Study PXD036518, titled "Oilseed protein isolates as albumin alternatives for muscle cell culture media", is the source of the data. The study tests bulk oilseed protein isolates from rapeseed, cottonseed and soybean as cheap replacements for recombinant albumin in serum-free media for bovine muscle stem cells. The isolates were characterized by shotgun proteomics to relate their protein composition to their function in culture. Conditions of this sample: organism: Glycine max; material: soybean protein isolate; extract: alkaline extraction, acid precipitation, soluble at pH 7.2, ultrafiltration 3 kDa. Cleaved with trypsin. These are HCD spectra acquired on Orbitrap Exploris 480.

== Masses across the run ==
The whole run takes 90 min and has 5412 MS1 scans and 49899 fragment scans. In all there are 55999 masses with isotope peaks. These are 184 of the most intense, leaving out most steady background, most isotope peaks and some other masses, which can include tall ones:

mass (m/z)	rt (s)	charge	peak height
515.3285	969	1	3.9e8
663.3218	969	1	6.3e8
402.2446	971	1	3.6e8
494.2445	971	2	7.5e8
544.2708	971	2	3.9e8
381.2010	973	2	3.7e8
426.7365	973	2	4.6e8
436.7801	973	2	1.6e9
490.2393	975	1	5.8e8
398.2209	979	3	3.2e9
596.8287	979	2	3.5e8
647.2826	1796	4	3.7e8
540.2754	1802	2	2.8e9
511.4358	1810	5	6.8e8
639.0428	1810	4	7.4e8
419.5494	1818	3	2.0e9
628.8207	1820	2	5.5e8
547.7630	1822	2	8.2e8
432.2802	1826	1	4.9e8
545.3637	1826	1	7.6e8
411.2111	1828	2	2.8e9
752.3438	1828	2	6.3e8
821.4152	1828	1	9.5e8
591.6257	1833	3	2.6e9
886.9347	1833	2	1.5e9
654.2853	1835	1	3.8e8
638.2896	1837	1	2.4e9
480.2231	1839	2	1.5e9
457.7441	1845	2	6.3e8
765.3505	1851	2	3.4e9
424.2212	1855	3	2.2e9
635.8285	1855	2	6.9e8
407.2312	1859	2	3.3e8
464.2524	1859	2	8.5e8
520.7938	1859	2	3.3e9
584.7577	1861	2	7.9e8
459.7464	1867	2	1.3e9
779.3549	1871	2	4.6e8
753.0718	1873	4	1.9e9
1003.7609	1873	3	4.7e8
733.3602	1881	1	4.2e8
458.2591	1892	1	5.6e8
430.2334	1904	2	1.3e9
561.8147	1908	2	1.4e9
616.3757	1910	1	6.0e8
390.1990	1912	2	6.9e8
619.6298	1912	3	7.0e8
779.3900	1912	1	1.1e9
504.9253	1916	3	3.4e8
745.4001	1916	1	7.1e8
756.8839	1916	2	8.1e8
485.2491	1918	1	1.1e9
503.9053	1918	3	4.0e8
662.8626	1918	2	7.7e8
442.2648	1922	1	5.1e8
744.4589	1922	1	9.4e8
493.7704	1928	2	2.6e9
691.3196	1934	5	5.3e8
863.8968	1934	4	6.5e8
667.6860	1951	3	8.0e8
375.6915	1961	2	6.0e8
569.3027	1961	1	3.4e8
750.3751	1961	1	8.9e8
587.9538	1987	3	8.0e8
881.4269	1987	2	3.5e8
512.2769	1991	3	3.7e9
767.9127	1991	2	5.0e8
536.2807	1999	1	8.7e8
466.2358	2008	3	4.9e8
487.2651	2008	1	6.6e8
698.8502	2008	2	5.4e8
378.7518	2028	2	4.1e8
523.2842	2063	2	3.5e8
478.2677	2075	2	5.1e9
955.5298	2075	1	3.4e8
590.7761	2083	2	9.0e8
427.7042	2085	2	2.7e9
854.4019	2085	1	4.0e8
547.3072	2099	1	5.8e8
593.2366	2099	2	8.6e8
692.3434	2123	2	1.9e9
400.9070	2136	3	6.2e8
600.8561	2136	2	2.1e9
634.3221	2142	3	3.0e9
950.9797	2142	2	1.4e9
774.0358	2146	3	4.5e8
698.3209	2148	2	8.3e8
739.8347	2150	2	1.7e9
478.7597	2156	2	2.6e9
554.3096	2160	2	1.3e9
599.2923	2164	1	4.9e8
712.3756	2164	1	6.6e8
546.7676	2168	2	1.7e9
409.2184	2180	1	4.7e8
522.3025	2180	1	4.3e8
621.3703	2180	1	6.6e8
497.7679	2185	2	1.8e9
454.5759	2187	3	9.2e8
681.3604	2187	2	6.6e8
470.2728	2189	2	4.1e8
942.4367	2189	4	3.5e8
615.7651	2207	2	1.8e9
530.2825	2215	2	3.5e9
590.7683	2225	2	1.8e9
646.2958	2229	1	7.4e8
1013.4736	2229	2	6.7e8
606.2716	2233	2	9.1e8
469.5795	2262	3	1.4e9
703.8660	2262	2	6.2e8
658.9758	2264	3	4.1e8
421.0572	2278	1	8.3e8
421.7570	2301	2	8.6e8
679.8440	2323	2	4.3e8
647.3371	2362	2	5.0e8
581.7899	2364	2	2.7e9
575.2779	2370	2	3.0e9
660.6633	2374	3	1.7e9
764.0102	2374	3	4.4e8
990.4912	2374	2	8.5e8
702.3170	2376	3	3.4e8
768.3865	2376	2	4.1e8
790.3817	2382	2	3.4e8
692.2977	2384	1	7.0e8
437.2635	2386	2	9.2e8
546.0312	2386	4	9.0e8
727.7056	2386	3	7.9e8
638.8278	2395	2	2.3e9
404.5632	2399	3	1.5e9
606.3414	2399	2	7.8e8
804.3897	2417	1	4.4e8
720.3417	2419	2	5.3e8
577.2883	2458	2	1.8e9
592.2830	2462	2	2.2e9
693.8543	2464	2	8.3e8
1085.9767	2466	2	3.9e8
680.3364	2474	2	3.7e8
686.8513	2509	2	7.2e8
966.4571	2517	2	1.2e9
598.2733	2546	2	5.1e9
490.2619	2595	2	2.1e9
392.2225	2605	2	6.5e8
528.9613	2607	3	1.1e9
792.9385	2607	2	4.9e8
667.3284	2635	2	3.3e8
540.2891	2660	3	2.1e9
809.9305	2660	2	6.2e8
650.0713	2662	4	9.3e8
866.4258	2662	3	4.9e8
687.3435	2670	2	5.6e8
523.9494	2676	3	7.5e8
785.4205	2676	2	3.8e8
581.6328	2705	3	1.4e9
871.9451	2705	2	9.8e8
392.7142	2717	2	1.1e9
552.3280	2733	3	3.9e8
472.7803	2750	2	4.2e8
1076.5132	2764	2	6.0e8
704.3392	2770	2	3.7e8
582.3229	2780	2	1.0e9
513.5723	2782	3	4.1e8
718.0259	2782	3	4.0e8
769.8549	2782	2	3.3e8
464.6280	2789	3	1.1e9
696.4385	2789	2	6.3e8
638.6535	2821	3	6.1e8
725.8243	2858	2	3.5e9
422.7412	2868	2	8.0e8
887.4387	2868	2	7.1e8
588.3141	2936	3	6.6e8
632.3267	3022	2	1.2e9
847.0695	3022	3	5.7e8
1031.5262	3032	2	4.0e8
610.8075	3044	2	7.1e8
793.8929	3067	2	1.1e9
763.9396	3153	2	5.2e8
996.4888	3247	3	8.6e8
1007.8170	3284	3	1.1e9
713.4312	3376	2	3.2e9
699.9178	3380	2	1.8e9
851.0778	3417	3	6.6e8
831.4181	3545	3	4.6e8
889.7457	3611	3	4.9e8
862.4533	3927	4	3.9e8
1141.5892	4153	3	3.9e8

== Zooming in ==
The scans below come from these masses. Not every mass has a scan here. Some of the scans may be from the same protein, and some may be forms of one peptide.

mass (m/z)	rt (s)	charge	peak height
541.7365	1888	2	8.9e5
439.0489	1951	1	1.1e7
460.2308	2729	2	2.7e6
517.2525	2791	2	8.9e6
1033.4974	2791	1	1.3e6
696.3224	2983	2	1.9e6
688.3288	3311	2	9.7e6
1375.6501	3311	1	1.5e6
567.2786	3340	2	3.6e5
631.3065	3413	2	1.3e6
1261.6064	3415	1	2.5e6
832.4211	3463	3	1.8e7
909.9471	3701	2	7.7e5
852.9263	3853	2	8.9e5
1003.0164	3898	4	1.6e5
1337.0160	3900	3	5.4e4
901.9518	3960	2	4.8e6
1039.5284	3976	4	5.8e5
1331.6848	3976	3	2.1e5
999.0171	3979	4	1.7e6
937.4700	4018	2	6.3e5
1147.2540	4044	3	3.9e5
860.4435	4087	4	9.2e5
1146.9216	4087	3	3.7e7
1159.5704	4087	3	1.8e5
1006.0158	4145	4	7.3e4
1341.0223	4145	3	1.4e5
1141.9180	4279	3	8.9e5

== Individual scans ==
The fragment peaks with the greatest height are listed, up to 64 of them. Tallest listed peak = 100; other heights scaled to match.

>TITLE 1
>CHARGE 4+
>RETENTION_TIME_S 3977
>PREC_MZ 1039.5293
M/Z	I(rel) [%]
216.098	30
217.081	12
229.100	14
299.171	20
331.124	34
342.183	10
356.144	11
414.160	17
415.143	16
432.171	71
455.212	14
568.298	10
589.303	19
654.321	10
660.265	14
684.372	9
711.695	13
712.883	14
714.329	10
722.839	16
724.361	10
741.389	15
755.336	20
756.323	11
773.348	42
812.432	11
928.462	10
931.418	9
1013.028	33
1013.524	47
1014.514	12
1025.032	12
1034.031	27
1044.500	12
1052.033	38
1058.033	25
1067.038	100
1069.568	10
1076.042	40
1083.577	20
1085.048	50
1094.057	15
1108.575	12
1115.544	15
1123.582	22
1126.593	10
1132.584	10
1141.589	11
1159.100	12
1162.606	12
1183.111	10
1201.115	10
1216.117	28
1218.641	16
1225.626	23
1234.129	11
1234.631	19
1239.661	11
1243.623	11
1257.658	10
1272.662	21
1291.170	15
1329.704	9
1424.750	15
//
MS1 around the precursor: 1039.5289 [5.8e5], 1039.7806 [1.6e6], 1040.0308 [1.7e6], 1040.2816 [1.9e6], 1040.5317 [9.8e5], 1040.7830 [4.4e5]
Peak labels: -
First choice: not identified

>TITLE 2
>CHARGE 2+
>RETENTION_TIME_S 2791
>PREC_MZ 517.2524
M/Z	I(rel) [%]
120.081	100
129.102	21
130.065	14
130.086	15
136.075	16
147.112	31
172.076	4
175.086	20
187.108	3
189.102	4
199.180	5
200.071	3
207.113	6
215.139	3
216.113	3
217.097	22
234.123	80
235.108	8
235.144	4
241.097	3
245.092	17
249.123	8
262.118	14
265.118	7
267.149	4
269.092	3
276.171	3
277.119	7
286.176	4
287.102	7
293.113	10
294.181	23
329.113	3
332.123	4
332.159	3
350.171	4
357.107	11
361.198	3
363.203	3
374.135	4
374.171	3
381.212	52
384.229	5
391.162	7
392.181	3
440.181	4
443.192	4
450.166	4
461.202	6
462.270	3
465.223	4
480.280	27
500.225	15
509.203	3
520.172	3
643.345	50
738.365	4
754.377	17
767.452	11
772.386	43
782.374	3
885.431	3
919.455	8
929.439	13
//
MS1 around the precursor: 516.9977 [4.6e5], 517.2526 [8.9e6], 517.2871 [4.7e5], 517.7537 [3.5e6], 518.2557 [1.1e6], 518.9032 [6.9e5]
Peak labels: y1 147.11, y2 294.18, y3 381.21, y4 480.28, y5 643.35, y6 772.39, y7 919.46, b2 262.12, b3 391.16, y1-H2O 129.10, y1-NH3 130.09, y2-H2O 276.17, y3-H2O 363.20, y4-H2O 462.27, y6-H2O 754.38, b2-NH3 245.09, b3-NH3 374.14, a2 234.12, int. VS 187.11, int. SF-CO 207.11, int. SF-H2O 217.10, int. SF 235.11, int. FE-CO 249.12, int. EY-CO 265.12, int. FE 277.12, int. EY 293.11, int. YVS-H2O 332.16, int. YVS 350.17, int. EYV-H2O 374.17, int. EYV 392.18, int. FEY 440.18, immonium F 120.08, immonium Y 136.08
First choice: NFEYVSFK 0.99
Source protein: Glycinin G1 (GY1, P04776) (or a close relative)

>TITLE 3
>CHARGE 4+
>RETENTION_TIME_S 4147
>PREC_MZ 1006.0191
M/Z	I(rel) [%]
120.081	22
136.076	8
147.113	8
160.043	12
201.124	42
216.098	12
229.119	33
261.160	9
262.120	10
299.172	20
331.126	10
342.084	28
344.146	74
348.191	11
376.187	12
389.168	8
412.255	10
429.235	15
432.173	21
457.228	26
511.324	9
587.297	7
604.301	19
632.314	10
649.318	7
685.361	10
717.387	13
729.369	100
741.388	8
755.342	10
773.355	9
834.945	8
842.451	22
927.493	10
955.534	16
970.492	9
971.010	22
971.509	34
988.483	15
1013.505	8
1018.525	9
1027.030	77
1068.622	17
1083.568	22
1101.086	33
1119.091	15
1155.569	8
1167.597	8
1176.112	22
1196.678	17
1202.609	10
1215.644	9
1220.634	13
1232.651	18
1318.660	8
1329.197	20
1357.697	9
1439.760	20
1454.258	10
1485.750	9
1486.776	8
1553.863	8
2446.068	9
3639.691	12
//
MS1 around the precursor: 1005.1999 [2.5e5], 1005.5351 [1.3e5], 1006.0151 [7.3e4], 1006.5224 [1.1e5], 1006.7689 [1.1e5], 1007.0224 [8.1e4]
Peak labels: y10 1220.63, y11 1357.70, y12 1485.75, y17 2+ 1027.03, y18 2+ 1083.57, y19 2+ 1119.09, y20 2+ 1176.11, y21 2+ 1232.65, b2 216.10, b3 331.13, b4 432.17, b7 773.36, y8-NH3 927.49, y10-H2O 1202.61, y17-NH3 2+ 1018.53, y20-NH3 2+ 1167.60, b7-H2O 755.34, int. LNA 299.17, int. LLNA 412.26, immonium F 120.08
First choice: TNDTPMIGTLAGANSLLNALPEEVIQHT(fo)FNLKSQQAR 0.25; alternatively TNDTPMIGTLAGANSLLNALPEEVIQHTFNLK(fo)SQQAR 0.10; alternatively TNDTPMIGTLAGANSLLNALPEEVIQHTFNLKS(fo)QQAR 0.05
The peaks do not settle the modification site.
Source protein: Glycinin G1 (GY1, P04776), if the peptide is right

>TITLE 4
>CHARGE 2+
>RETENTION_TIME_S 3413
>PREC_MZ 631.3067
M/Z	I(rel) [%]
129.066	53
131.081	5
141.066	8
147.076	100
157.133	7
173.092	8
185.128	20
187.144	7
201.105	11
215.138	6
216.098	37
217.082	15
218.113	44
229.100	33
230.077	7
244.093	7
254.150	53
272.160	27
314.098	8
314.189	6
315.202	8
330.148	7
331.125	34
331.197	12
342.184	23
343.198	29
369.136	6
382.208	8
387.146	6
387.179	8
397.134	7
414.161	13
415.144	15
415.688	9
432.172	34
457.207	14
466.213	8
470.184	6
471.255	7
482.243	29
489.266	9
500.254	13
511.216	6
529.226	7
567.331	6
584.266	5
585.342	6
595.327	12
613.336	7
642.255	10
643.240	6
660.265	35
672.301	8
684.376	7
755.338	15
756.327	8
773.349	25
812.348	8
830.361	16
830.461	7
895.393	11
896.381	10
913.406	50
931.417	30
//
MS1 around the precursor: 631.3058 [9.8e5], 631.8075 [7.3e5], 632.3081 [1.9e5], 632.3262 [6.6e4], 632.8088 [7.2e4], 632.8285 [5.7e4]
Peak labels: y2 147.08, y3 218.11, y4 331.20, y6 489.27, b2 216.10, b3 331.13, b4 432.17, b5 529.23, b6 660.27, b7 773.35, b9 931.42, y2-H2O 129.07, y6-H2O 471.26, b3-NH3 314.10, b4-H2O 414.16, b4-NH3 415.14, b5-H2O 511.22, b6-H2O 642.26, b6-NH3 643.24, b7-H2O 755.34, b7-NH3 756.33, b9-H2O 913.41, int. LA-CO 157.13, int. LA 185.13, int. TL-CO 187.14, int. PM-CO 201.11, int. TL 215.14, int. DT 217.08, int. PM 229.10, int. ND 230.08, int. IGT-H2O 254.15, int. IGT 272.16, int. TPM 330.15, int. PMI 342.18, int. GTLA 343.20, int. PMIGT 500.25, int. PMIGTL 613.34
First choice: TNDTPMIGTLAGA 0.99
Source protein: Glycinin G1 (GY1, P04776)

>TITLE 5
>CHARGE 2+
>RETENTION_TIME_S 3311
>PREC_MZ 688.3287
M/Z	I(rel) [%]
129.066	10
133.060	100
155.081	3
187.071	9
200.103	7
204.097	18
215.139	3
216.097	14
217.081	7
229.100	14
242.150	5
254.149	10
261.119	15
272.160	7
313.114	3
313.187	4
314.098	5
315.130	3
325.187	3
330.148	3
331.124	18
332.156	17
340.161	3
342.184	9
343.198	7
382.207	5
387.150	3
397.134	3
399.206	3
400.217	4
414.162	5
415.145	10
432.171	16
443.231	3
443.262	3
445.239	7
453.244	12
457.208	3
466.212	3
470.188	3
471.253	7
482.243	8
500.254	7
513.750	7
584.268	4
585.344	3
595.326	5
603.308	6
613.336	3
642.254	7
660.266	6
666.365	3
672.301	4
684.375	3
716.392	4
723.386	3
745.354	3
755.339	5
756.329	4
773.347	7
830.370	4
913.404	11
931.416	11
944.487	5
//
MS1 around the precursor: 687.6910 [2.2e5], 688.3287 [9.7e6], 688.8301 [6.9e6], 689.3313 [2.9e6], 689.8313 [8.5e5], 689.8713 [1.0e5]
Compared with scan 4, this peptide measures about 114.04 Da heavier. Recurring here: that scan's b2, b3, b4, b6, b7 and b9. Shifted by that mass: scan 4's y2 to 261.12 (y3 here), y3 to 332.16 (y4 here), y4 to 445.24 (y5 here), y6 to 603.31 (y7 here).
Peak labels: y1 133.06, y2 204.10, y3 261.12, y4 332.16, y5 445.24, y7 603.31, y8 716.39, y10 944.49, b2 216.10, b3 331.12, b4 432.17, b6 660.27, b7 773.35, b8 830.37, b9 931.42, y2-NH3 187.07, y4-NH3 315.13, b3-H2O 313.11, b3-NH3 314.10, b4-H2O 414.16, b4-NH3 415.15, b6-H2O 642.25, b7-H2O 755.34, b9-H2O 913.40, a7 745.35, int. AG 129.07, int. AGA 200.10, int. TL 215.14, int. DT 217.08, int. PM 229.10, int. LAG 242.15, int. IGT-H2O 254.15, int. IGT 272.16, int. LAGA 313.19, int. TPM 330.15, int. PMI 342.18, int. GTLA 343.20, int. PMIG 399.21, int. TPMI 443.23, int. PMIGT 500.25, int. PMIGTL 613.34
First choice: TNDTPMIGTLAGAN 0.99
Source protein: Glycinin G1 (GY1, P04776)

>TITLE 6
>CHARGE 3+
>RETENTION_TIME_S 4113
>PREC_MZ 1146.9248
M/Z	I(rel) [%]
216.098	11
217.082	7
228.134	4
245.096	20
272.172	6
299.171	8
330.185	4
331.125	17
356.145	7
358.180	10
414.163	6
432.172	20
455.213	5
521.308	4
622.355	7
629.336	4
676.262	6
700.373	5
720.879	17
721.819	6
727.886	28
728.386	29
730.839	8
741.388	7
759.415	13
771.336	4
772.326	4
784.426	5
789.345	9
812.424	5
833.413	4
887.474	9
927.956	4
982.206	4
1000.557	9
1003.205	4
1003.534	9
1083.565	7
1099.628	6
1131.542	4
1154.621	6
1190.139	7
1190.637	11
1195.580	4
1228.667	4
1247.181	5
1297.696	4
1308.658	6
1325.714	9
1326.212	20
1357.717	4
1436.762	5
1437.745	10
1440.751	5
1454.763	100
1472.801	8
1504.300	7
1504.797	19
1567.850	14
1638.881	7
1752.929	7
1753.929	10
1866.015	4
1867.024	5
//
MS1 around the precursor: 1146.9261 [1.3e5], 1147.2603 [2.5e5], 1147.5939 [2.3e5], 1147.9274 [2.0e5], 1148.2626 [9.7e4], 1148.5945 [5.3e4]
Relative to scan 5, the neutral mass is about 2063.11 Da heavier. Recurring here: that scan's b2, b3 and b4.
Peak labels: y4 521.31, y5 622.36, y6 759.42, y7 887.47, y8 1000.56, y9 1099.63, y10 1228.67, y11 1357.72, y12 1454.76, y12 2+ 727.89, y13 1567.85, y13 2+ 784.43, y14 1638.88, y15 1752.93, y16 1866.02, y21 2+ 1154.62, y22 2+ 1190.14, y25 2+ 1325.71, y28 2+ 1504.30, b2 216.10, b3 331.13, b4 432.17, b6 676.26, b7 789.35, b11 1131.54, y12-H2O 1436.76, y12-NH3 1437.75, b4-H2O 414.16, b7-H2O 771.34, int. DT 217.08, int. LN 228.13, int. PM(ox) 245.10, int. LNA 299.17, int. PEE 356.15, int. PM(ox)I 358.18, int. PEEV 455.21, int. PM(ox)IGTL 629.34, y12 2+ iso1 728.39, y22 2+ iso1 1190.64, y25 2+ iso1 1326.21, y28 2+ iso1 1504.80, y15 iso1 1753.93, y16 iso1 1867.02
First choice: TNDTPM(ox)IGTLAGANSLLNALPEEVIQHTFNLK 0.99
Source protein: Glycinin G1 (GY1, P04776)

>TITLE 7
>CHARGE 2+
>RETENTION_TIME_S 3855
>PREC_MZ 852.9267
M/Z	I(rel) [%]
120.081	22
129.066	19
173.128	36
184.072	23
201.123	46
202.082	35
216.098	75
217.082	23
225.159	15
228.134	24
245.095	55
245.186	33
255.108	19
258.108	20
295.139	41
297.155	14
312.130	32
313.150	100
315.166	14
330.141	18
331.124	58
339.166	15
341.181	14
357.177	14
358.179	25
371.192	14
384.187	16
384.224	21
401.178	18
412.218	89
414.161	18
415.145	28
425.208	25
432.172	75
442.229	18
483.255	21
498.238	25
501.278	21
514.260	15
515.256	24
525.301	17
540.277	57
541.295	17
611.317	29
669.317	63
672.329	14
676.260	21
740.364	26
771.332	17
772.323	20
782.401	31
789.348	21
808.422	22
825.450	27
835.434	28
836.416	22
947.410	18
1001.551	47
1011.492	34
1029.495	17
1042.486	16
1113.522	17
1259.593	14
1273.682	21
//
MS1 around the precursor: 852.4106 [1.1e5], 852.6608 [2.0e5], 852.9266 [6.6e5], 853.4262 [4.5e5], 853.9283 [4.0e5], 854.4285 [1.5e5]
Compared with scan 6, the neutral mass is about 1733.91 Da lighter. Shared peaks include scan 6's b2, b3, b4, b6 and b7.
Peak labels: y2 245.19, y13 1273.68, b2 216.10, b3 331.12, b4 432.17, b6 676.26, b7 789.35, b9 947.41, b13 1259.59, b4-H2O 414.16, b4-NH3 415.15, b7-H2O 771.33, b7-NH3 772.32, b10-H2O 1042.49, b11-H2O 1113.52, int. NSL-H2O 297.16, int. NSL 315.17, int. GANS 330.14, int. PM(ox)I 358.18
First choice: TNDTPM(ox)IGTLAGANSLL 0.90; alternatively TNDTP(ox)MIGTLAGANSLL 0.05
The peaks do not settle the modification site.
Source protein: Glycinin G1 (GY1, P04776)

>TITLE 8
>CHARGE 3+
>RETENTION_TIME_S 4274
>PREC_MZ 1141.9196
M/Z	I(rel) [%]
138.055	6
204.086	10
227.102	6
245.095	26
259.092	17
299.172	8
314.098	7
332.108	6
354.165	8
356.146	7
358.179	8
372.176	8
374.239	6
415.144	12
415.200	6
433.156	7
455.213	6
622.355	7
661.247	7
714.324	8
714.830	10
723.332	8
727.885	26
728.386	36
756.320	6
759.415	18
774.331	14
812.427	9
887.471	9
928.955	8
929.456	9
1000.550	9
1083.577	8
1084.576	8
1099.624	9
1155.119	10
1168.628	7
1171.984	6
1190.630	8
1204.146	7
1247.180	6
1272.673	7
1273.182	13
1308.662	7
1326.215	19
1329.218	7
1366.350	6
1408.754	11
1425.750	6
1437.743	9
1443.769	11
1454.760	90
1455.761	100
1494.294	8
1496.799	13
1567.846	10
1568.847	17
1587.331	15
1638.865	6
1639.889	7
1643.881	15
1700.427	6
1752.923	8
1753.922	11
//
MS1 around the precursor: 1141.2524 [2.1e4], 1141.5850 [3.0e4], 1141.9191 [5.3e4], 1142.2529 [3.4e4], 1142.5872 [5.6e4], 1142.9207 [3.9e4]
Compared with scan 6, this peptide measures about 15.02 Da lighter. The peaks in common include that scan's y6, y7, y8, y9, y12, y12 2+, y13 and y15. Moved by the same mass: that scan's b6 to 661.25, b7 to 774.33.
Peak labels: y3 374.24, y5 622.36, y6 759.42, y7 887.47, y8 1000.55, y9 1099.62, y12 1454.76, y12 2+ 727.89, y13 1567.85, y15 1752.92, b3 332.11, b4 433.16, b6 661.25, b7 774.33, y12-NH3 1437.74, b3-H2O 314.10, b4-H2O 415.14, b7-H2O 756.32, int. LNA 299.17, int. PEE 356.15, int. PEEV 455.21, y12 2+ iso1 728.39, y12 iso1 1455.76, y13 iso1 1568.85, y15 iso1 1753.92
First choice: TN(deam)DTPMIGTLAGANSLLNALPEEVIQHTFNLK 0.85
Source protein: Glycinin G1 (GY1, P04776)

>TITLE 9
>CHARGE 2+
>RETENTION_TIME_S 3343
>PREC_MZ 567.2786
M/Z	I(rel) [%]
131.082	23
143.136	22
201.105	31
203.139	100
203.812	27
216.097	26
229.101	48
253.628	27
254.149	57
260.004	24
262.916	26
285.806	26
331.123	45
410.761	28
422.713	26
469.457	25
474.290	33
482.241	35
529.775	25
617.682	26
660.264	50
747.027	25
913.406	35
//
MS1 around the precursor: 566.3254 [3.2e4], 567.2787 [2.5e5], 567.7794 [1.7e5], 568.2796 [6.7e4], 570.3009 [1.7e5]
Compared with scan 4, the neutral mass is about 128.06 Da lighter. Shared peaks include scan 4's b2, b3 and b6. Moved by the same mass: that scan's y4 to 203.14 (y2 here).
Peak labels: y2 203.14, y5 474.29, b2 216.10, b3 331.12, b6 660.26, b9-H2O 913.41
First choice: TNDTPMIGTLA 0.80
Source protein: Glycinin G1 (GY1, P04776), if the peptide is right

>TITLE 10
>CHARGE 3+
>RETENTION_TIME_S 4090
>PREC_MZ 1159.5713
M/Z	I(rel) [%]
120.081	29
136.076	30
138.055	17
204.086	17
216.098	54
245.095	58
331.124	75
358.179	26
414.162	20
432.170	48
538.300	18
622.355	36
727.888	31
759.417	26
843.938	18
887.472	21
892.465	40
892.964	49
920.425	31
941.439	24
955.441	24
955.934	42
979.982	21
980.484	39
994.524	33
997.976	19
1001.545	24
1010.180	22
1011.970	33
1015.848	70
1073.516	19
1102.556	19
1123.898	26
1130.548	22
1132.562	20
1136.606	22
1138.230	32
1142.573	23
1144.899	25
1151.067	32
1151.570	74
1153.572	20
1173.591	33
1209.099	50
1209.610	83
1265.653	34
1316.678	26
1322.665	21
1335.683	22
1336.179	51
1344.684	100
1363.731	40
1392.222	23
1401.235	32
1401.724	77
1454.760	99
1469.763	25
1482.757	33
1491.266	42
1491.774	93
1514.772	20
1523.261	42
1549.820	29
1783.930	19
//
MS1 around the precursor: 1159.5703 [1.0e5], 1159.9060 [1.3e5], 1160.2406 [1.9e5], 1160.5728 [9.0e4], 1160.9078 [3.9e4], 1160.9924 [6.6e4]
Peak labels: -
First choice: none found

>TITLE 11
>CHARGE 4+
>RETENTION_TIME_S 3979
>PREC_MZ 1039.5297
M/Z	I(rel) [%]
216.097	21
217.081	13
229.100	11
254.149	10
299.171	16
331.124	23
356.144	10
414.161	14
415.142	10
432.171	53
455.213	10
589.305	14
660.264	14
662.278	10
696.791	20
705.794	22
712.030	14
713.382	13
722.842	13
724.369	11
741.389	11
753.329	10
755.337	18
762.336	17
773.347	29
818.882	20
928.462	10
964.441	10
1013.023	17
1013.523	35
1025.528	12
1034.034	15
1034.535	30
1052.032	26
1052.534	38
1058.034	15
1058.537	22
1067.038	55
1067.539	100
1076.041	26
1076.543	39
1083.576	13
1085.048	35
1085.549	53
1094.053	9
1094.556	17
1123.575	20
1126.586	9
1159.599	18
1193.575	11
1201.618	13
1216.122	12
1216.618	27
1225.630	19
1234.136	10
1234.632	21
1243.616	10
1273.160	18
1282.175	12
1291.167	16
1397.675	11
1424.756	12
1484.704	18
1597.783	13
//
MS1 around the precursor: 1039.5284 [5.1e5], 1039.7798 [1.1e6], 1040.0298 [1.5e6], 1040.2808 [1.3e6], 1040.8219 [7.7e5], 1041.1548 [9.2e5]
Peak labels: -
First choice: no confident match

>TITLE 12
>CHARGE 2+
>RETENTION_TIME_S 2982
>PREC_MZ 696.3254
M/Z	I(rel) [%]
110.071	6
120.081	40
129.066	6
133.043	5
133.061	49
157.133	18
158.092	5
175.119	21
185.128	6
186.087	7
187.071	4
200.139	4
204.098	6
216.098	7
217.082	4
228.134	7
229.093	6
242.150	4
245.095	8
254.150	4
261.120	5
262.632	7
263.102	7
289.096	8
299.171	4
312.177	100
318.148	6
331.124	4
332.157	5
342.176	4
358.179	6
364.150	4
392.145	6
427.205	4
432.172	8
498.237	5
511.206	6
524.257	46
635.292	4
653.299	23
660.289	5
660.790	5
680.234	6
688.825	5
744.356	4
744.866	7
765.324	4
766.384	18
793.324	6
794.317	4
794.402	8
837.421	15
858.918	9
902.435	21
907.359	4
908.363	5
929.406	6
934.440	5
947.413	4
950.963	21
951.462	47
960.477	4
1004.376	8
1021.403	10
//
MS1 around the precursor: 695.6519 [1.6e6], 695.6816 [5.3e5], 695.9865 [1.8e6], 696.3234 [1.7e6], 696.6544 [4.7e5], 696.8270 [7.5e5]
Relative to scan 5, the neutral mass is about 15.99 Da heavier. Shared peaks include scan 5's b2, b3, b4, y1, y2, y3 and y4. Shifted by that mass: scan 5's b9 to 947.41, y10 to 960.48.
Peak labels: y1 133.06, y2 204.10, y3 261.12, y4 332.16, y10 960.48, b2 216.10, b3 331.12, b4 432.17, b9 947.41, y2-H2O 186.09, y2-NH3 187.07, b9-H2O 929.41
First choice: TNDTPM(ox)IGTLAGAN 0.95
Source protein: Glycinin G1 (GY1, P04776)

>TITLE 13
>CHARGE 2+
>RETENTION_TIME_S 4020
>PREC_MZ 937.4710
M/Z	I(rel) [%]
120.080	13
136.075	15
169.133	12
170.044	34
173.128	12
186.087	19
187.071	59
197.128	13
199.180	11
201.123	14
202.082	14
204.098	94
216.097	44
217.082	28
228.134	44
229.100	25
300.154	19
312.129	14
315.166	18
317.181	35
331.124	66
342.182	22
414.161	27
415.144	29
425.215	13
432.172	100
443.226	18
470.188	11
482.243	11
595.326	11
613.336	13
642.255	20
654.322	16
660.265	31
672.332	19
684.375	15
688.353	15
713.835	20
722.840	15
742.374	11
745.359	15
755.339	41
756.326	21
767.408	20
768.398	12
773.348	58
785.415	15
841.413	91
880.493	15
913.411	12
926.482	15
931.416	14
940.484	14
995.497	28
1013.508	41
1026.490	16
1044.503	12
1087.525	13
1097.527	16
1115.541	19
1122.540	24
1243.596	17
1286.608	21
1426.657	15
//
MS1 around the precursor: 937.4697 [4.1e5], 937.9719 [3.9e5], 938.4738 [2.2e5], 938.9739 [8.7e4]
Against scan 5, this peptide measures about 498.28 Da heavier. Shared peaks include that scan's b2, b3, b4, b6, b7 and b9.
Peak labels: y2 204.10, y3 317.18, b2 216.10, b3 331.12, b4 432.17, b6 660.27, b7 773.35, b9 931.42, b10 1044.50, b11 1115.54, b13 1243.60, y2-H2O 186.09, y2-NH3 187.07, y3-NH3 300.15, y8-NH3 742.37, b4-H2O 414.16, b4-NH3 415.14, b6-H2O 642.26, b7-H2O 755.34, b7-NH3 756.33, b9-H2O 913.41, b10-H2O 1026.49, b11-H2O 1097.53, b15-H2O 1426.66, int. SL-CO 173.13, int. SL 201.12, int. NS 202.08, int. DT 217.08, int. LN 228.13, int. PM 229.10, int. NSL 315.17, int. PMI 342.18, int. PMIGTL 613.34
First choice: TNDTPMIGTLAGANSLLNA 0.99
Source protein: Glycinin G1 (GY1, P04776)

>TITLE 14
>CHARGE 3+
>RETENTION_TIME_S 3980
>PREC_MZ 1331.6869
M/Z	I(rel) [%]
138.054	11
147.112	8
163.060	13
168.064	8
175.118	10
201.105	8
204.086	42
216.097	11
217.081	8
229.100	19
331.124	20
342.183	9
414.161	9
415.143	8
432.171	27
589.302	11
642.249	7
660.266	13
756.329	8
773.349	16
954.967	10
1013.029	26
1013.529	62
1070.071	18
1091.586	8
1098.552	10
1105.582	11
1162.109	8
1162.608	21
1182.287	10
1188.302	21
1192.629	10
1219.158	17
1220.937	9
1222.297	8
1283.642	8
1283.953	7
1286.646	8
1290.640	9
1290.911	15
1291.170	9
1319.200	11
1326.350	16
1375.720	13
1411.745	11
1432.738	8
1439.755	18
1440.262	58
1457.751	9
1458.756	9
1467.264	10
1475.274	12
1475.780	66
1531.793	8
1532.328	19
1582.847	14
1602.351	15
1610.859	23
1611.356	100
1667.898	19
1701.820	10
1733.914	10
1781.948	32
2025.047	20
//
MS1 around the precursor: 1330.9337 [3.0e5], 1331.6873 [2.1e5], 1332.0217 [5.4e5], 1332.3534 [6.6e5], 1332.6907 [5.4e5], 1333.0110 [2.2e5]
Relative to scan 13, the neutral mass is about 2119.11 Da heavier. The peaks in common include scan 13's b2, b3, b4, b6 and b7.
Peak labels: y1 175.12, y5 589.30, y9 1091.59, y10 1192.63, y12 1457.75, y17 2025.05, y17 2+ 1013.03, y20 2+ 1162.11, y24 2+ 1375.72, y26 2+ 1439.76, y27 2+ 1475.27, y28 2+ 1531.79, y30 2+ 1610.86, b2 216.10, b3 331.12, b4 432.17, b6 660.27, b7 773.35, y15-NH3 1781.95, y30-NH3 2+ 1602.35, b4-H2O 414.16, b4-NH3 415.14, b6-H2O 642.25, b7-NH3 756.33, int. PMI 342.18, y20 2+ iso1 1162.61, y26 2+ iso1 1440.26, y12 iso1 1458.76
First choice: TNDTPMIGTLAGANSLLNALPEEVIQHTFNLKSQQAR 0.90
Source protein: Glycinin G1 (GY1, P04776)

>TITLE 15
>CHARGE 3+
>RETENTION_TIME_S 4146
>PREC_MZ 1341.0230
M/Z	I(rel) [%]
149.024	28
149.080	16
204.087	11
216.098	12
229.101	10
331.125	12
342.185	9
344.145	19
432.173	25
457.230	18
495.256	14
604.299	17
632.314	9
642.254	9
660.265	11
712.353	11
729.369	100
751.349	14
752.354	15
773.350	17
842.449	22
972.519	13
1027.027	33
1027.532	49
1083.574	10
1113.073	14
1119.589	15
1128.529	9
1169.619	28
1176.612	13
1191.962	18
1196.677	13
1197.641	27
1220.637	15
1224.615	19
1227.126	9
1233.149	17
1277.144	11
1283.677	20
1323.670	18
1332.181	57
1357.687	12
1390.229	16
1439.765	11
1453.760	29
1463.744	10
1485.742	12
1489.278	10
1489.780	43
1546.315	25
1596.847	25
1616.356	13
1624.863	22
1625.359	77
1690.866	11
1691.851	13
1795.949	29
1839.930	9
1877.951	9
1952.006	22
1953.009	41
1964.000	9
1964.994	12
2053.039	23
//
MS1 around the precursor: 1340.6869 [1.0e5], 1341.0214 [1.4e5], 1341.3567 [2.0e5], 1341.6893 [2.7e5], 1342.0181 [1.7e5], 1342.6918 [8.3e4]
Peak labels: -
First choice: no confident match

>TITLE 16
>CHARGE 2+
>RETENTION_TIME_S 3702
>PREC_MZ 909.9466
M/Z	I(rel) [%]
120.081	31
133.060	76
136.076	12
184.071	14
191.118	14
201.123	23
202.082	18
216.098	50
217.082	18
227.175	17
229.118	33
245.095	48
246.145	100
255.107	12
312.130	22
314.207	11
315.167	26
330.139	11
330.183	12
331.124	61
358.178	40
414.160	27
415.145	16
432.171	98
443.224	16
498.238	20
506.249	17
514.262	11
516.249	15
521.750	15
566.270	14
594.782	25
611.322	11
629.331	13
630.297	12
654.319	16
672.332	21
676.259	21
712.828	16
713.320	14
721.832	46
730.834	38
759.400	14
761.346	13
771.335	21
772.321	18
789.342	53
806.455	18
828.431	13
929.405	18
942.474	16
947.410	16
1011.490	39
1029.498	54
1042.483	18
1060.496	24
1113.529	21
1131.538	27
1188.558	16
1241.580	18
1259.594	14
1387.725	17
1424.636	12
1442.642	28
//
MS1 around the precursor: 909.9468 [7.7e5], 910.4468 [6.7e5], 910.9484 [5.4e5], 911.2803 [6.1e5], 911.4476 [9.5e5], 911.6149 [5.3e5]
Against scan 7, this peptide measures about 114.04 Da heavier. Recurring here: scan 7's b2, b3, b4, b6, b7, b9 and b13. Shifted by that mass: scan 7's y13 to 1387.73 (y14 here).
Peak labels: y1 133.06, y2 246.15, y8 759.40, y14 1387.73, b2 216.10, b3 331.12, b4 432.17, b6 676.26, b7 789.34, b9 947.41, b10 1060.50, b11 1131.54, b12 1188.56, b13 1259.59, y2-NH3 229.12, b4-H2O 414.16, b4-NH3 415.15, b7-H2O 771.34, b7-NH3 772.32, b9-H2O 929.41, b10-H2O 1042.48, b11-H2O 1113.53, b13-H2O 1241.58, b15-H2O 1442.64, a7 761.35, int. NS-H2O 184.07, int. SL 201.12, int. NS 202.08, int. DT 217.08, int. LL 227.18, int. PM(ox) 245.10, int. SLL 314.21, int. NSL 315.17, int. GANS 330.14, int. PM(ox)I 358.18, int. PM(ox)IGT 516.25, int. PM(ox)IGTL 629.33
First choice: TNDTPM(ox)IGTLAGANSLLN 0.90; alternatively TNDTP(ox)MIGTLAGANSLLN 0.05
The peaks do not settle the modification site.
Source protein: Glycinin G1 (GY1, P04776)

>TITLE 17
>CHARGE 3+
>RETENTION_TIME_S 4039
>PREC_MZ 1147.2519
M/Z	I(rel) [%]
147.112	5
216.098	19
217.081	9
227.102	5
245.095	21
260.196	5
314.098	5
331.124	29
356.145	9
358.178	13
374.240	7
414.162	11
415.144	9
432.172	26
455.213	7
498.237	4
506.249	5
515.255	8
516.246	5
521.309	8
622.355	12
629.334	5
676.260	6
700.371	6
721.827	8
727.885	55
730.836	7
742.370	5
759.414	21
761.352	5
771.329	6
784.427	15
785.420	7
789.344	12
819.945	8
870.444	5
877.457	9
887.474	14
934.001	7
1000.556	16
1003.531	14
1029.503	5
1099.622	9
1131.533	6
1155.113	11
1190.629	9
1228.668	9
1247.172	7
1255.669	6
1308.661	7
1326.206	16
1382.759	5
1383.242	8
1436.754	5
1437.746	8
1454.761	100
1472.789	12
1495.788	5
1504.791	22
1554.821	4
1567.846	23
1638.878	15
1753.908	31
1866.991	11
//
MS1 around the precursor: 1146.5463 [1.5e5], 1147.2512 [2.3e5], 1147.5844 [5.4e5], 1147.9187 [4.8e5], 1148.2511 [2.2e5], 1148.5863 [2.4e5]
Relative to scan 6, the neutral mass is about 0.98 Da heavier. The peaks in common include that scan's y8, y9, y10, y12, y12 2+, y13, y13 2+ and y14. Shifted by that mass, divided by the ion's charge: scan 6's y15 to 1753.91, y16 to 1866.99, y21 2+ to 1155.11, y22 2+ to 1190.63, y25 2+ to 1326.21.
Peak labels: y1 147.11, y2 260.20, y3 374.24, y4 521.31, y5 622.36, y6 759.41, y7 887.47, y8 1000.56, y9 1099.62, y10 1228.67, y12 1454.76, y12 2+ 727.89, y13 1567.85, y13 2+ 784.43, y14 1638.88, y14 2+ 819.95, y15 1753.91, y15 2+ 877.46, y16 1866.99, y16 2+ 934.00, y21 2+ 1155.11, y22 2+ 1190.63, y23 2+ 1247.17, y25 2+ 1326.21, y28 2+ 1504.79, b2 216.10, b3 331.12, b4 432.17, b6 676.26, b7 789.34, b11 1131.53, y7-NH3 870.44, y12-H2O 1436.75, y12-NH3 1437.75, y28-CH4SO 2+ 1472.79, y28-H2O 2+ 1495.79, b3-NH3 314.10, b4-H2O 414.16, b4-NH3 415.14, b7-H2O 771.33, a7 761.35, int. DT 217.08, int. PE 227.10, int. PM(ox) 245.10, int. PEE 356.15, int. PM(ox)I 358.18, int. PEEV 455.21, int. PM(ox)IGT 516.25, int. PM(ox)IGTL 629.33
First choice: TNDTPM(ox)IGTLAGANSLLN(deam)ALPEEVIQHTFNLK 0.90; alternatively TNDTP(ox)MIGTLAGANSLLN(deam)ALPEEVIQHTFNLK 0.10
The peaks do not settle the modification site.
Source protein: Glycinin G1 (GY1, P04776)

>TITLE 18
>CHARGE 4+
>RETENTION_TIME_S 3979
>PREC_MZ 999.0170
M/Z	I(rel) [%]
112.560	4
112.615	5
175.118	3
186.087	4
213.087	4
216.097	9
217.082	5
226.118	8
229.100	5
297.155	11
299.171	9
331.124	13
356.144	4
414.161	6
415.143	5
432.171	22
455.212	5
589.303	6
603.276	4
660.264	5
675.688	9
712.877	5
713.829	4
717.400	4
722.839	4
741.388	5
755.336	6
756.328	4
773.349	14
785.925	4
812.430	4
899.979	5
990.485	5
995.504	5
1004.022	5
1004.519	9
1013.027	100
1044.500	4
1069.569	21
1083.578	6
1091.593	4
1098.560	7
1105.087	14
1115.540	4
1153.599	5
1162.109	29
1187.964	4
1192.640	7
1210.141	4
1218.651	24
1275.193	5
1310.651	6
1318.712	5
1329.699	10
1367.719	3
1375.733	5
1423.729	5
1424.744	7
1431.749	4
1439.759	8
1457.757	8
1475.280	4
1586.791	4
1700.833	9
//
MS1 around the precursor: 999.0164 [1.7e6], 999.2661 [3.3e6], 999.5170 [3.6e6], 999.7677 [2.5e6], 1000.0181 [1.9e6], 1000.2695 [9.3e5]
Same neutral mass as scan 14, in a different charge state and at about the same time. The peaks in common include that scan's y9, y10, y12, y17 2+, y20 2+, y24 2+, y26 2+ and y27 2+.
Peak labels: y1 175.12, y5 589.30, y6 717.40, y9 1091.59, y10 1192.64, y11 1329.70, y12 1457.76, y13 2+ 785.93, y15 2+ 899.98, y17 2+ 1013.03, y17 3+ 675.69, y18 2+ 1069.57, y19 2+ 1105.09, y20 2+ 1162.11, y21 2+ 1218.65, y22 2+ 1275.19, y23 2+ 1318.71, y24 2+ 1375.73, y26 2+ 1439.76, y27 2+ 1475.28, y33 3+ 1187.96, b2 216.10, b3 331.12, b4 432.17, b6 660.26, b7 773.35, b10 1044.50, b11 1115.54, y17-H2O 2+ 1004.02, y17-NH3 2+ 1004.52, y20-NH3 2+ 1153.60, y21-NH3 2+ 1210.14, b4-H2O 414.16, b4-NH3 415.14, b7-H2O 755.34, b7-NH3 756.33, int. AN 186.09, int. DT 217.08, int. PM 229.10, int. LNA 299.17, int. PEE 356.14, int. PEEV 455.21
First choice: TNDTPMIGTLAGANSLLNALPEEVIQHTFNLKSQQAR 0.99
Source protein: Glycinin G1 (GY1, P04776)

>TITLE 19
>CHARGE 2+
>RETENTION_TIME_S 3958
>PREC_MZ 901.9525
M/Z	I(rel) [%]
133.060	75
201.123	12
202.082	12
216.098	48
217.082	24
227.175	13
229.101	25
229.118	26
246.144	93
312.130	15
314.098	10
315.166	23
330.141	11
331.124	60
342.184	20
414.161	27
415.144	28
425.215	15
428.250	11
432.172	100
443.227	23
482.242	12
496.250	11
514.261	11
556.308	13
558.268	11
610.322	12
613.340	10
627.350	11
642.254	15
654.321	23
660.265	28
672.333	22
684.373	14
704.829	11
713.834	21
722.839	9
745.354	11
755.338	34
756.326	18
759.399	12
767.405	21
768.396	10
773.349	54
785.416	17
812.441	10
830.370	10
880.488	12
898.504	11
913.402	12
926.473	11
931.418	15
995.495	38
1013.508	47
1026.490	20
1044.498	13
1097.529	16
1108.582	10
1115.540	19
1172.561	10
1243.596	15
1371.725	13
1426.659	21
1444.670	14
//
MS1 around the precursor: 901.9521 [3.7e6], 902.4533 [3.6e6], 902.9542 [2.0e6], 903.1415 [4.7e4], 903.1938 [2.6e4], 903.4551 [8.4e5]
Against scan 16, this peptide measures about 15.99 Da lighter. Shared peaks include that scan's b2, b3, b4, y1, y2 and y8. Moved by the same mass: scan 16's b6 to 660.27, b7 to 773.35, b9 to 931.42, b10 to 1044.50, b11 to 1115.54.
Peak labels: y1 133.06, y2 246.14, y8 759.40, y14 1371.73, b2 216.10, b3 331.12, b4 432.17, b6 660.27, b7 773.35, b8 830.37, b9 931.42, b10 1044.50, b11 1115.54, b12 1172.56, b13 1243.60, b15 1444.67, y2-NH3 229.12, y4-H2O 428.25, b3-NH3 314.10, b4-H2O 414.16, b4-NH3 415.14, b6-H2O 642.25, b7-H2O 755.34, b7-NH3 756.33, b9-H2O 913.40, b10-H2O 1026.49, b11-H2O 1097.53, b15-H2O 1426.66, a7 745.35, int. SL 201.12, int. NS 202.08, int. DT 217.08, int. LL 227.18, int. PM 229.10, int. NSL 315.17, int. GANS 330.14, int. PMI 342.18, int. PMIGTL 613.34
First choice: TNDTPMIGTLAGANSLLN 0.99
Source protein: Glycinin G1 (GY1, P04776)

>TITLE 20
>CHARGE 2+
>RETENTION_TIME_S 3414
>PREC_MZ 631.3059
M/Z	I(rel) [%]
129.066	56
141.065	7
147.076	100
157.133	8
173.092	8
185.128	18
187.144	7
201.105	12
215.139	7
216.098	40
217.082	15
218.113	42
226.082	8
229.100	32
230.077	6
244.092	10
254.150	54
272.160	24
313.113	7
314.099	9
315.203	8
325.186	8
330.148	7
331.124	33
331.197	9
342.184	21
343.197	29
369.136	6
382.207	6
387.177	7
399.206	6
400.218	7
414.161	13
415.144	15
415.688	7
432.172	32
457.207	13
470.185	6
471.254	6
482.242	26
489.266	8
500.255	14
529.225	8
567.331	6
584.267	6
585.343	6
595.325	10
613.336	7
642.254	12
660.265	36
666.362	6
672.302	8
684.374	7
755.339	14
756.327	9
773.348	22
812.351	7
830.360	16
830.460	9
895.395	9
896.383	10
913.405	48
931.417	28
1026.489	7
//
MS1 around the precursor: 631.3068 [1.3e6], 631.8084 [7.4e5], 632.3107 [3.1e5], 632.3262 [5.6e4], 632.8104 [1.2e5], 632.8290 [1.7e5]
The same precursor as scan 4 and at about the same time. The peaks in common include that scan's b5, b6, b7, b9, y2, y3, y4 and y6.
Peak labels: y2 147.08, y3 218.11, y4 331.20, y6 489.27, b2 216.10, b3 331.12, b4 432.17, b5 529.23, b6 660.27, b7 773.35, b9 931.42, y2-H2O 129.07, y6-H2O 471.25, b3-H2O 313.11, b3-NH3 314.10, b4-H2O 414.16, b4-NH3 415.14, b6-H2O 642.25, b7-H2O 755.34, b7-NH3 756.33, b9-H2O 913.41, b10-H2O 1026.49, int. LA-CO 157.13, int. LA 185.13, int. TL-CO 187.14, int. PM-CO 201.11, int. TL 215.14, int. DT 217.08, int. PM 229.10, int. ND 230.08, int. IGT-H2O 254.15, int. IGT 272.16, int. TPM 330.15, int. PMI 342.18, int. GTLA 343.20, int. PMIG 399.21, int. PMIGT 500.26, int. PMIGTL 613.34
First choice: TNDTPMIGTLAGA 0.99
Source protein: Glycinin G1 (GY1, P04776)

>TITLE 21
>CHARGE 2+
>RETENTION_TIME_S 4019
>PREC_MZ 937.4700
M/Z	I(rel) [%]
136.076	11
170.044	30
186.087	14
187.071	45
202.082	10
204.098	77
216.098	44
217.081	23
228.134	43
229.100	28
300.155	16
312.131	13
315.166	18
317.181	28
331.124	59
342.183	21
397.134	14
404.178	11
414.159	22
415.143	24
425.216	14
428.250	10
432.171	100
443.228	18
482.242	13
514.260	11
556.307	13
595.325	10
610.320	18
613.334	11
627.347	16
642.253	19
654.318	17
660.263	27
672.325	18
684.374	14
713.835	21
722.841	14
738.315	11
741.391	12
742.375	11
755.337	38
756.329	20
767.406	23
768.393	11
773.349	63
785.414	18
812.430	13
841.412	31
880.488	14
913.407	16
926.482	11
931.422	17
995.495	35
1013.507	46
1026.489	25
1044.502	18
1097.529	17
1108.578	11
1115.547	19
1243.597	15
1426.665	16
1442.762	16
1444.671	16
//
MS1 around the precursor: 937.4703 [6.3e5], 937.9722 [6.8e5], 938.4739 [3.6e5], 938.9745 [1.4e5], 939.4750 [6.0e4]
The same precursor as scan 13 and at about the same time. Shared peaks include scan 13's b6, b7, b9, b10, b11, b13, y2 and y3.
Peak labels: y2 204.10, y3 317.18, y15 1442.76, b2 216.10, b3 331.12, b4 432.17, b6 660.26, b7 773.35, b9 931.42, b10 1044.50, b11 1115.55, b13 1243.60, b15 1444.67, y2-H2O 186.09, y2-NH3 187.07, y3-NH3 300.16, y6-H2O 613.33, y8-H2O 741.39, y8-NH3 742.38, y9-H2O 812.43, b4-H2O 414.16, b4-NH3 415.14, b6-H2O 642.25, b7-H2O 755.34, b7-NH3 756.33, b9-H2O 913.41, b10-H2O 1026.49, b11-H2O 1097.53, b15-H2O 1426.67, a4 404.18, int. NS 202.08, int. DT 217.08, int. LN 228.13, int. PM 229.10, int. NSL 315.17, int. PMI 342.18, int. NSLL 428.25, int. TPMI 443.23
First choice: TNDTPMIGTLAGANSLLNA 0.99
Source protein: Glycinin G1 (GY1, P04776)

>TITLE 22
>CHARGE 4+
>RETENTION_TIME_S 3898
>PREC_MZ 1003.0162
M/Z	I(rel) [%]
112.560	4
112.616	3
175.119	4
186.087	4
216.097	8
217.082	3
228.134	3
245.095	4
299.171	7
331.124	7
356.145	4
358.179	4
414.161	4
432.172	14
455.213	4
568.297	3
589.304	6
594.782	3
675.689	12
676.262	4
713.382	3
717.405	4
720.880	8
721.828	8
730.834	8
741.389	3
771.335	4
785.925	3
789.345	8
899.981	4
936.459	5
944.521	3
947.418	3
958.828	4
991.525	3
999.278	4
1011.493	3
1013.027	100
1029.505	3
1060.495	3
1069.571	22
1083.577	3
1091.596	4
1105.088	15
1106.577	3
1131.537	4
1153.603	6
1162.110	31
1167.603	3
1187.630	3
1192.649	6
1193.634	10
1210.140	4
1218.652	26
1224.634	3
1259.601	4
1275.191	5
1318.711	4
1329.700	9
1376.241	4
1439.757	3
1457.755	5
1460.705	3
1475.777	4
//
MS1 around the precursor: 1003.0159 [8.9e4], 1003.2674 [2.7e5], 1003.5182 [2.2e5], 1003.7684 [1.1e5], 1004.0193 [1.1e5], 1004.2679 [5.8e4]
Against scan 18, the neutral mass is about 16.00 Da heavier. The peaks in common include scan 18's y17 3+, y18 2+, y19 2+, y20 2+, y21 2+, y22 2+, y23 2+ and y26 2+. Moved by the same mass: that scan's b6 to 676.26, b7 to 789.35, b10 to 1060.50, b11 to 1131.54.
Peak labels: y1 175.12, y5 589.30, y6 717.41, y8 944.52, y9 1091.60, y10 1192.65, y11 1329.70, y12 1457.76, y13 2+ 785.93, y15 2+ 899.98, y17 2+ 1013.03, y17 3+ 675.69, y18 2+ 1069.57, y18 3+ 713.38, y19 2+ 1105.09, y20 2+ 1162.11, y21 2+ 1218.65, y22 2+ 1275.19, y23 2+ 1318.71, y26 2+ 1439.76, b2 216.10, b3 331.12, b4 432.17, b6 676.26, b7 789.35, b9 947.42, b10 1060.50, b11 1131.54, b13 1259.60, y20-NH3 2+ 1153.60, y21-NH3 2+ 1210.14, b4-H2O 414.16, b7-H2O 771.34, int. AN 186.09, int. DT 217.08, int. LN 228.13, int. PM(ox) 245.10, int. LNA 299.17, int. PEE 356.15, int. PM(ox)I 358.18, int. PEEV 455.21, int. PEEVI 568.30
First choice: TNDTPM(ox)IGTLAGANSLLNALPEEVIQHTFNLKSQQAR 0.99
Source protein: Glycinin G1 (GY1, P04776)

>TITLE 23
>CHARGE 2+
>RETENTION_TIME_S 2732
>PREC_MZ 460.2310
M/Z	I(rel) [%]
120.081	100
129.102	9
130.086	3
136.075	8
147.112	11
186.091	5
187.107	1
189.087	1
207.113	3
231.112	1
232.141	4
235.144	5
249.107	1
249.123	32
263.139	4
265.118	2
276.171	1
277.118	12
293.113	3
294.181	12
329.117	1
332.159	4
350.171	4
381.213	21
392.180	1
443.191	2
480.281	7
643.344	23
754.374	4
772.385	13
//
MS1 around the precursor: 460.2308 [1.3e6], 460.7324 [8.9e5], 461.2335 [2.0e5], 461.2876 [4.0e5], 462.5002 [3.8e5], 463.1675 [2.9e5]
Compared with scan 2, this peptide measures about 114.04 Da lighter. Shared peaks include scan 2's y1, y2, y3, y4, y5 and y6. Moved by the same mass: scan 2's b3 to 277.12 (b2 here).
Peak labels: y1 147.11, y2 294.18, y3 381.21, y4 480.28, y5 643.34, y6 772.39, b2 277.12, y1-H2O 129.10, y1-NH3 130.09, y2-H2O 276.17, y6-H2O 754.37, a2 249.12, int. VS 187.11, int. YV-CO 235.14, int. YV 263.14, int. EY-CO 265.12, int. EY 293.11, int. YVS-H2O 332.16, int. YVS 350.17, int. EYV 392.18, immonium F 120.08, immonium Y 136.08
First choice: FEYVSFK 0.99
Source protein: Glycinin G1 (GY1, P04776) (or a close relative)

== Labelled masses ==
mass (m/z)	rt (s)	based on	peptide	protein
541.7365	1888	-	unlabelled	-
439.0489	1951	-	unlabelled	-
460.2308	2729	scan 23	FEYVSFK	GY1 (or a close relative)
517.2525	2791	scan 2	NFEYVSFK	GY1 (or a close relative)
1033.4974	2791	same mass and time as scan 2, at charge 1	NFEYVSFK	GY1 (or a close relative)
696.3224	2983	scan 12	TNDTPM(ox)IGTLAGAN	GY1
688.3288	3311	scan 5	TNDTPMIGTLAGAN	GY1
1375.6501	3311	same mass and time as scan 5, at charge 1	TNDTPMIGTLAGAN	GY1
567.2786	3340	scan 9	TNDTPMIGTLA (uncertain)	GY1, if the peptide is right
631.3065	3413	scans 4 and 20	TNDTPMIGTLAGA	GY1
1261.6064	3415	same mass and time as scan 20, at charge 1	TNDTPMIGTLAGA	GY1
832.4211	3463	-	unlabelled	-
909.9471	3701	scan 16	TNDTPM(ox)IGTLAGANSLLN (site uncertain)	GY1
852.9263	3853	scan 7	TNDTPM(ox)IGTLAGANSLL (site uncertain)	GY1
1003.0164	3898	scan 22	TNDTPM(ox)IGTLAGANSLLNALPEEVIQHTFNLKSQQAR	GY1
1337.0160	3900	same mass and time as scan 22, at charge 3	TNDTPM(ox)IGTLAGANSLLNALPEEVIQHTFNLKSQQAR	GY1
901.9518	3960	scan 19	TNDTPMIGTLAGANSLLN	GY1
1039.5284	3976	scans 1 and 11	unlabelled	-
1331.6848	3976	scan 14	TNDTPMIGTLAGANSLLNALPEEVIQHTFNLKSQQAR	GY1
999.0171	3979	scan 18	TNDTPMIGTLAGANSLLNALPEEVIQHTFNLKSQQAR	GY1
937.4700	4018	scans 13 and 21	TNDTPMIGTLAGANSLLNA	GY1
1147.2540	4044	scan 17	TNDTPM(ox)IGTLAGANSLLN(deam)ALPEEVIQHTFNLK (site uncertain)	GY1
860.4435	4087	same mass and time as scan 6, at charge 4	TNDTPM(ox)IGTLAGANSLLNALPEEVIQHTFNLK	GY1
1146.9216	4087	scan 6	TNDTPM(ox)IGTLAGANSLLNALPEEVIQHTFNLK	GY1
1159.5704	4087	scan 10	unlabelled	-
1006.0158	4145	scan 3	TNDTPMIGTLAGANSLLNALPEEVIQHT(fo)FNLKSQQAR (only a guess)	GY1, if the peptide is right
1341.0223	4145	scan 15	unlabelled	-
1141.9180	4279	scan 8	TN(deam)DTPMIGTLAGANSLLNALPEEVIQHTFNLK	GY1

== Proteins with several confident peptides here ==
- Scans 2, 4, 5, 6, 7, 8, 12, 13, 14, 16, 17, 18, 19, 20, 21, 22 and 23: 9 peptides of Glycinin G1 (GY1, P04776). These scans cover residues 428-472 of its 495 residues. 2 of the peptides could also come from a close relative. Scans 3 and 9 may belong here too.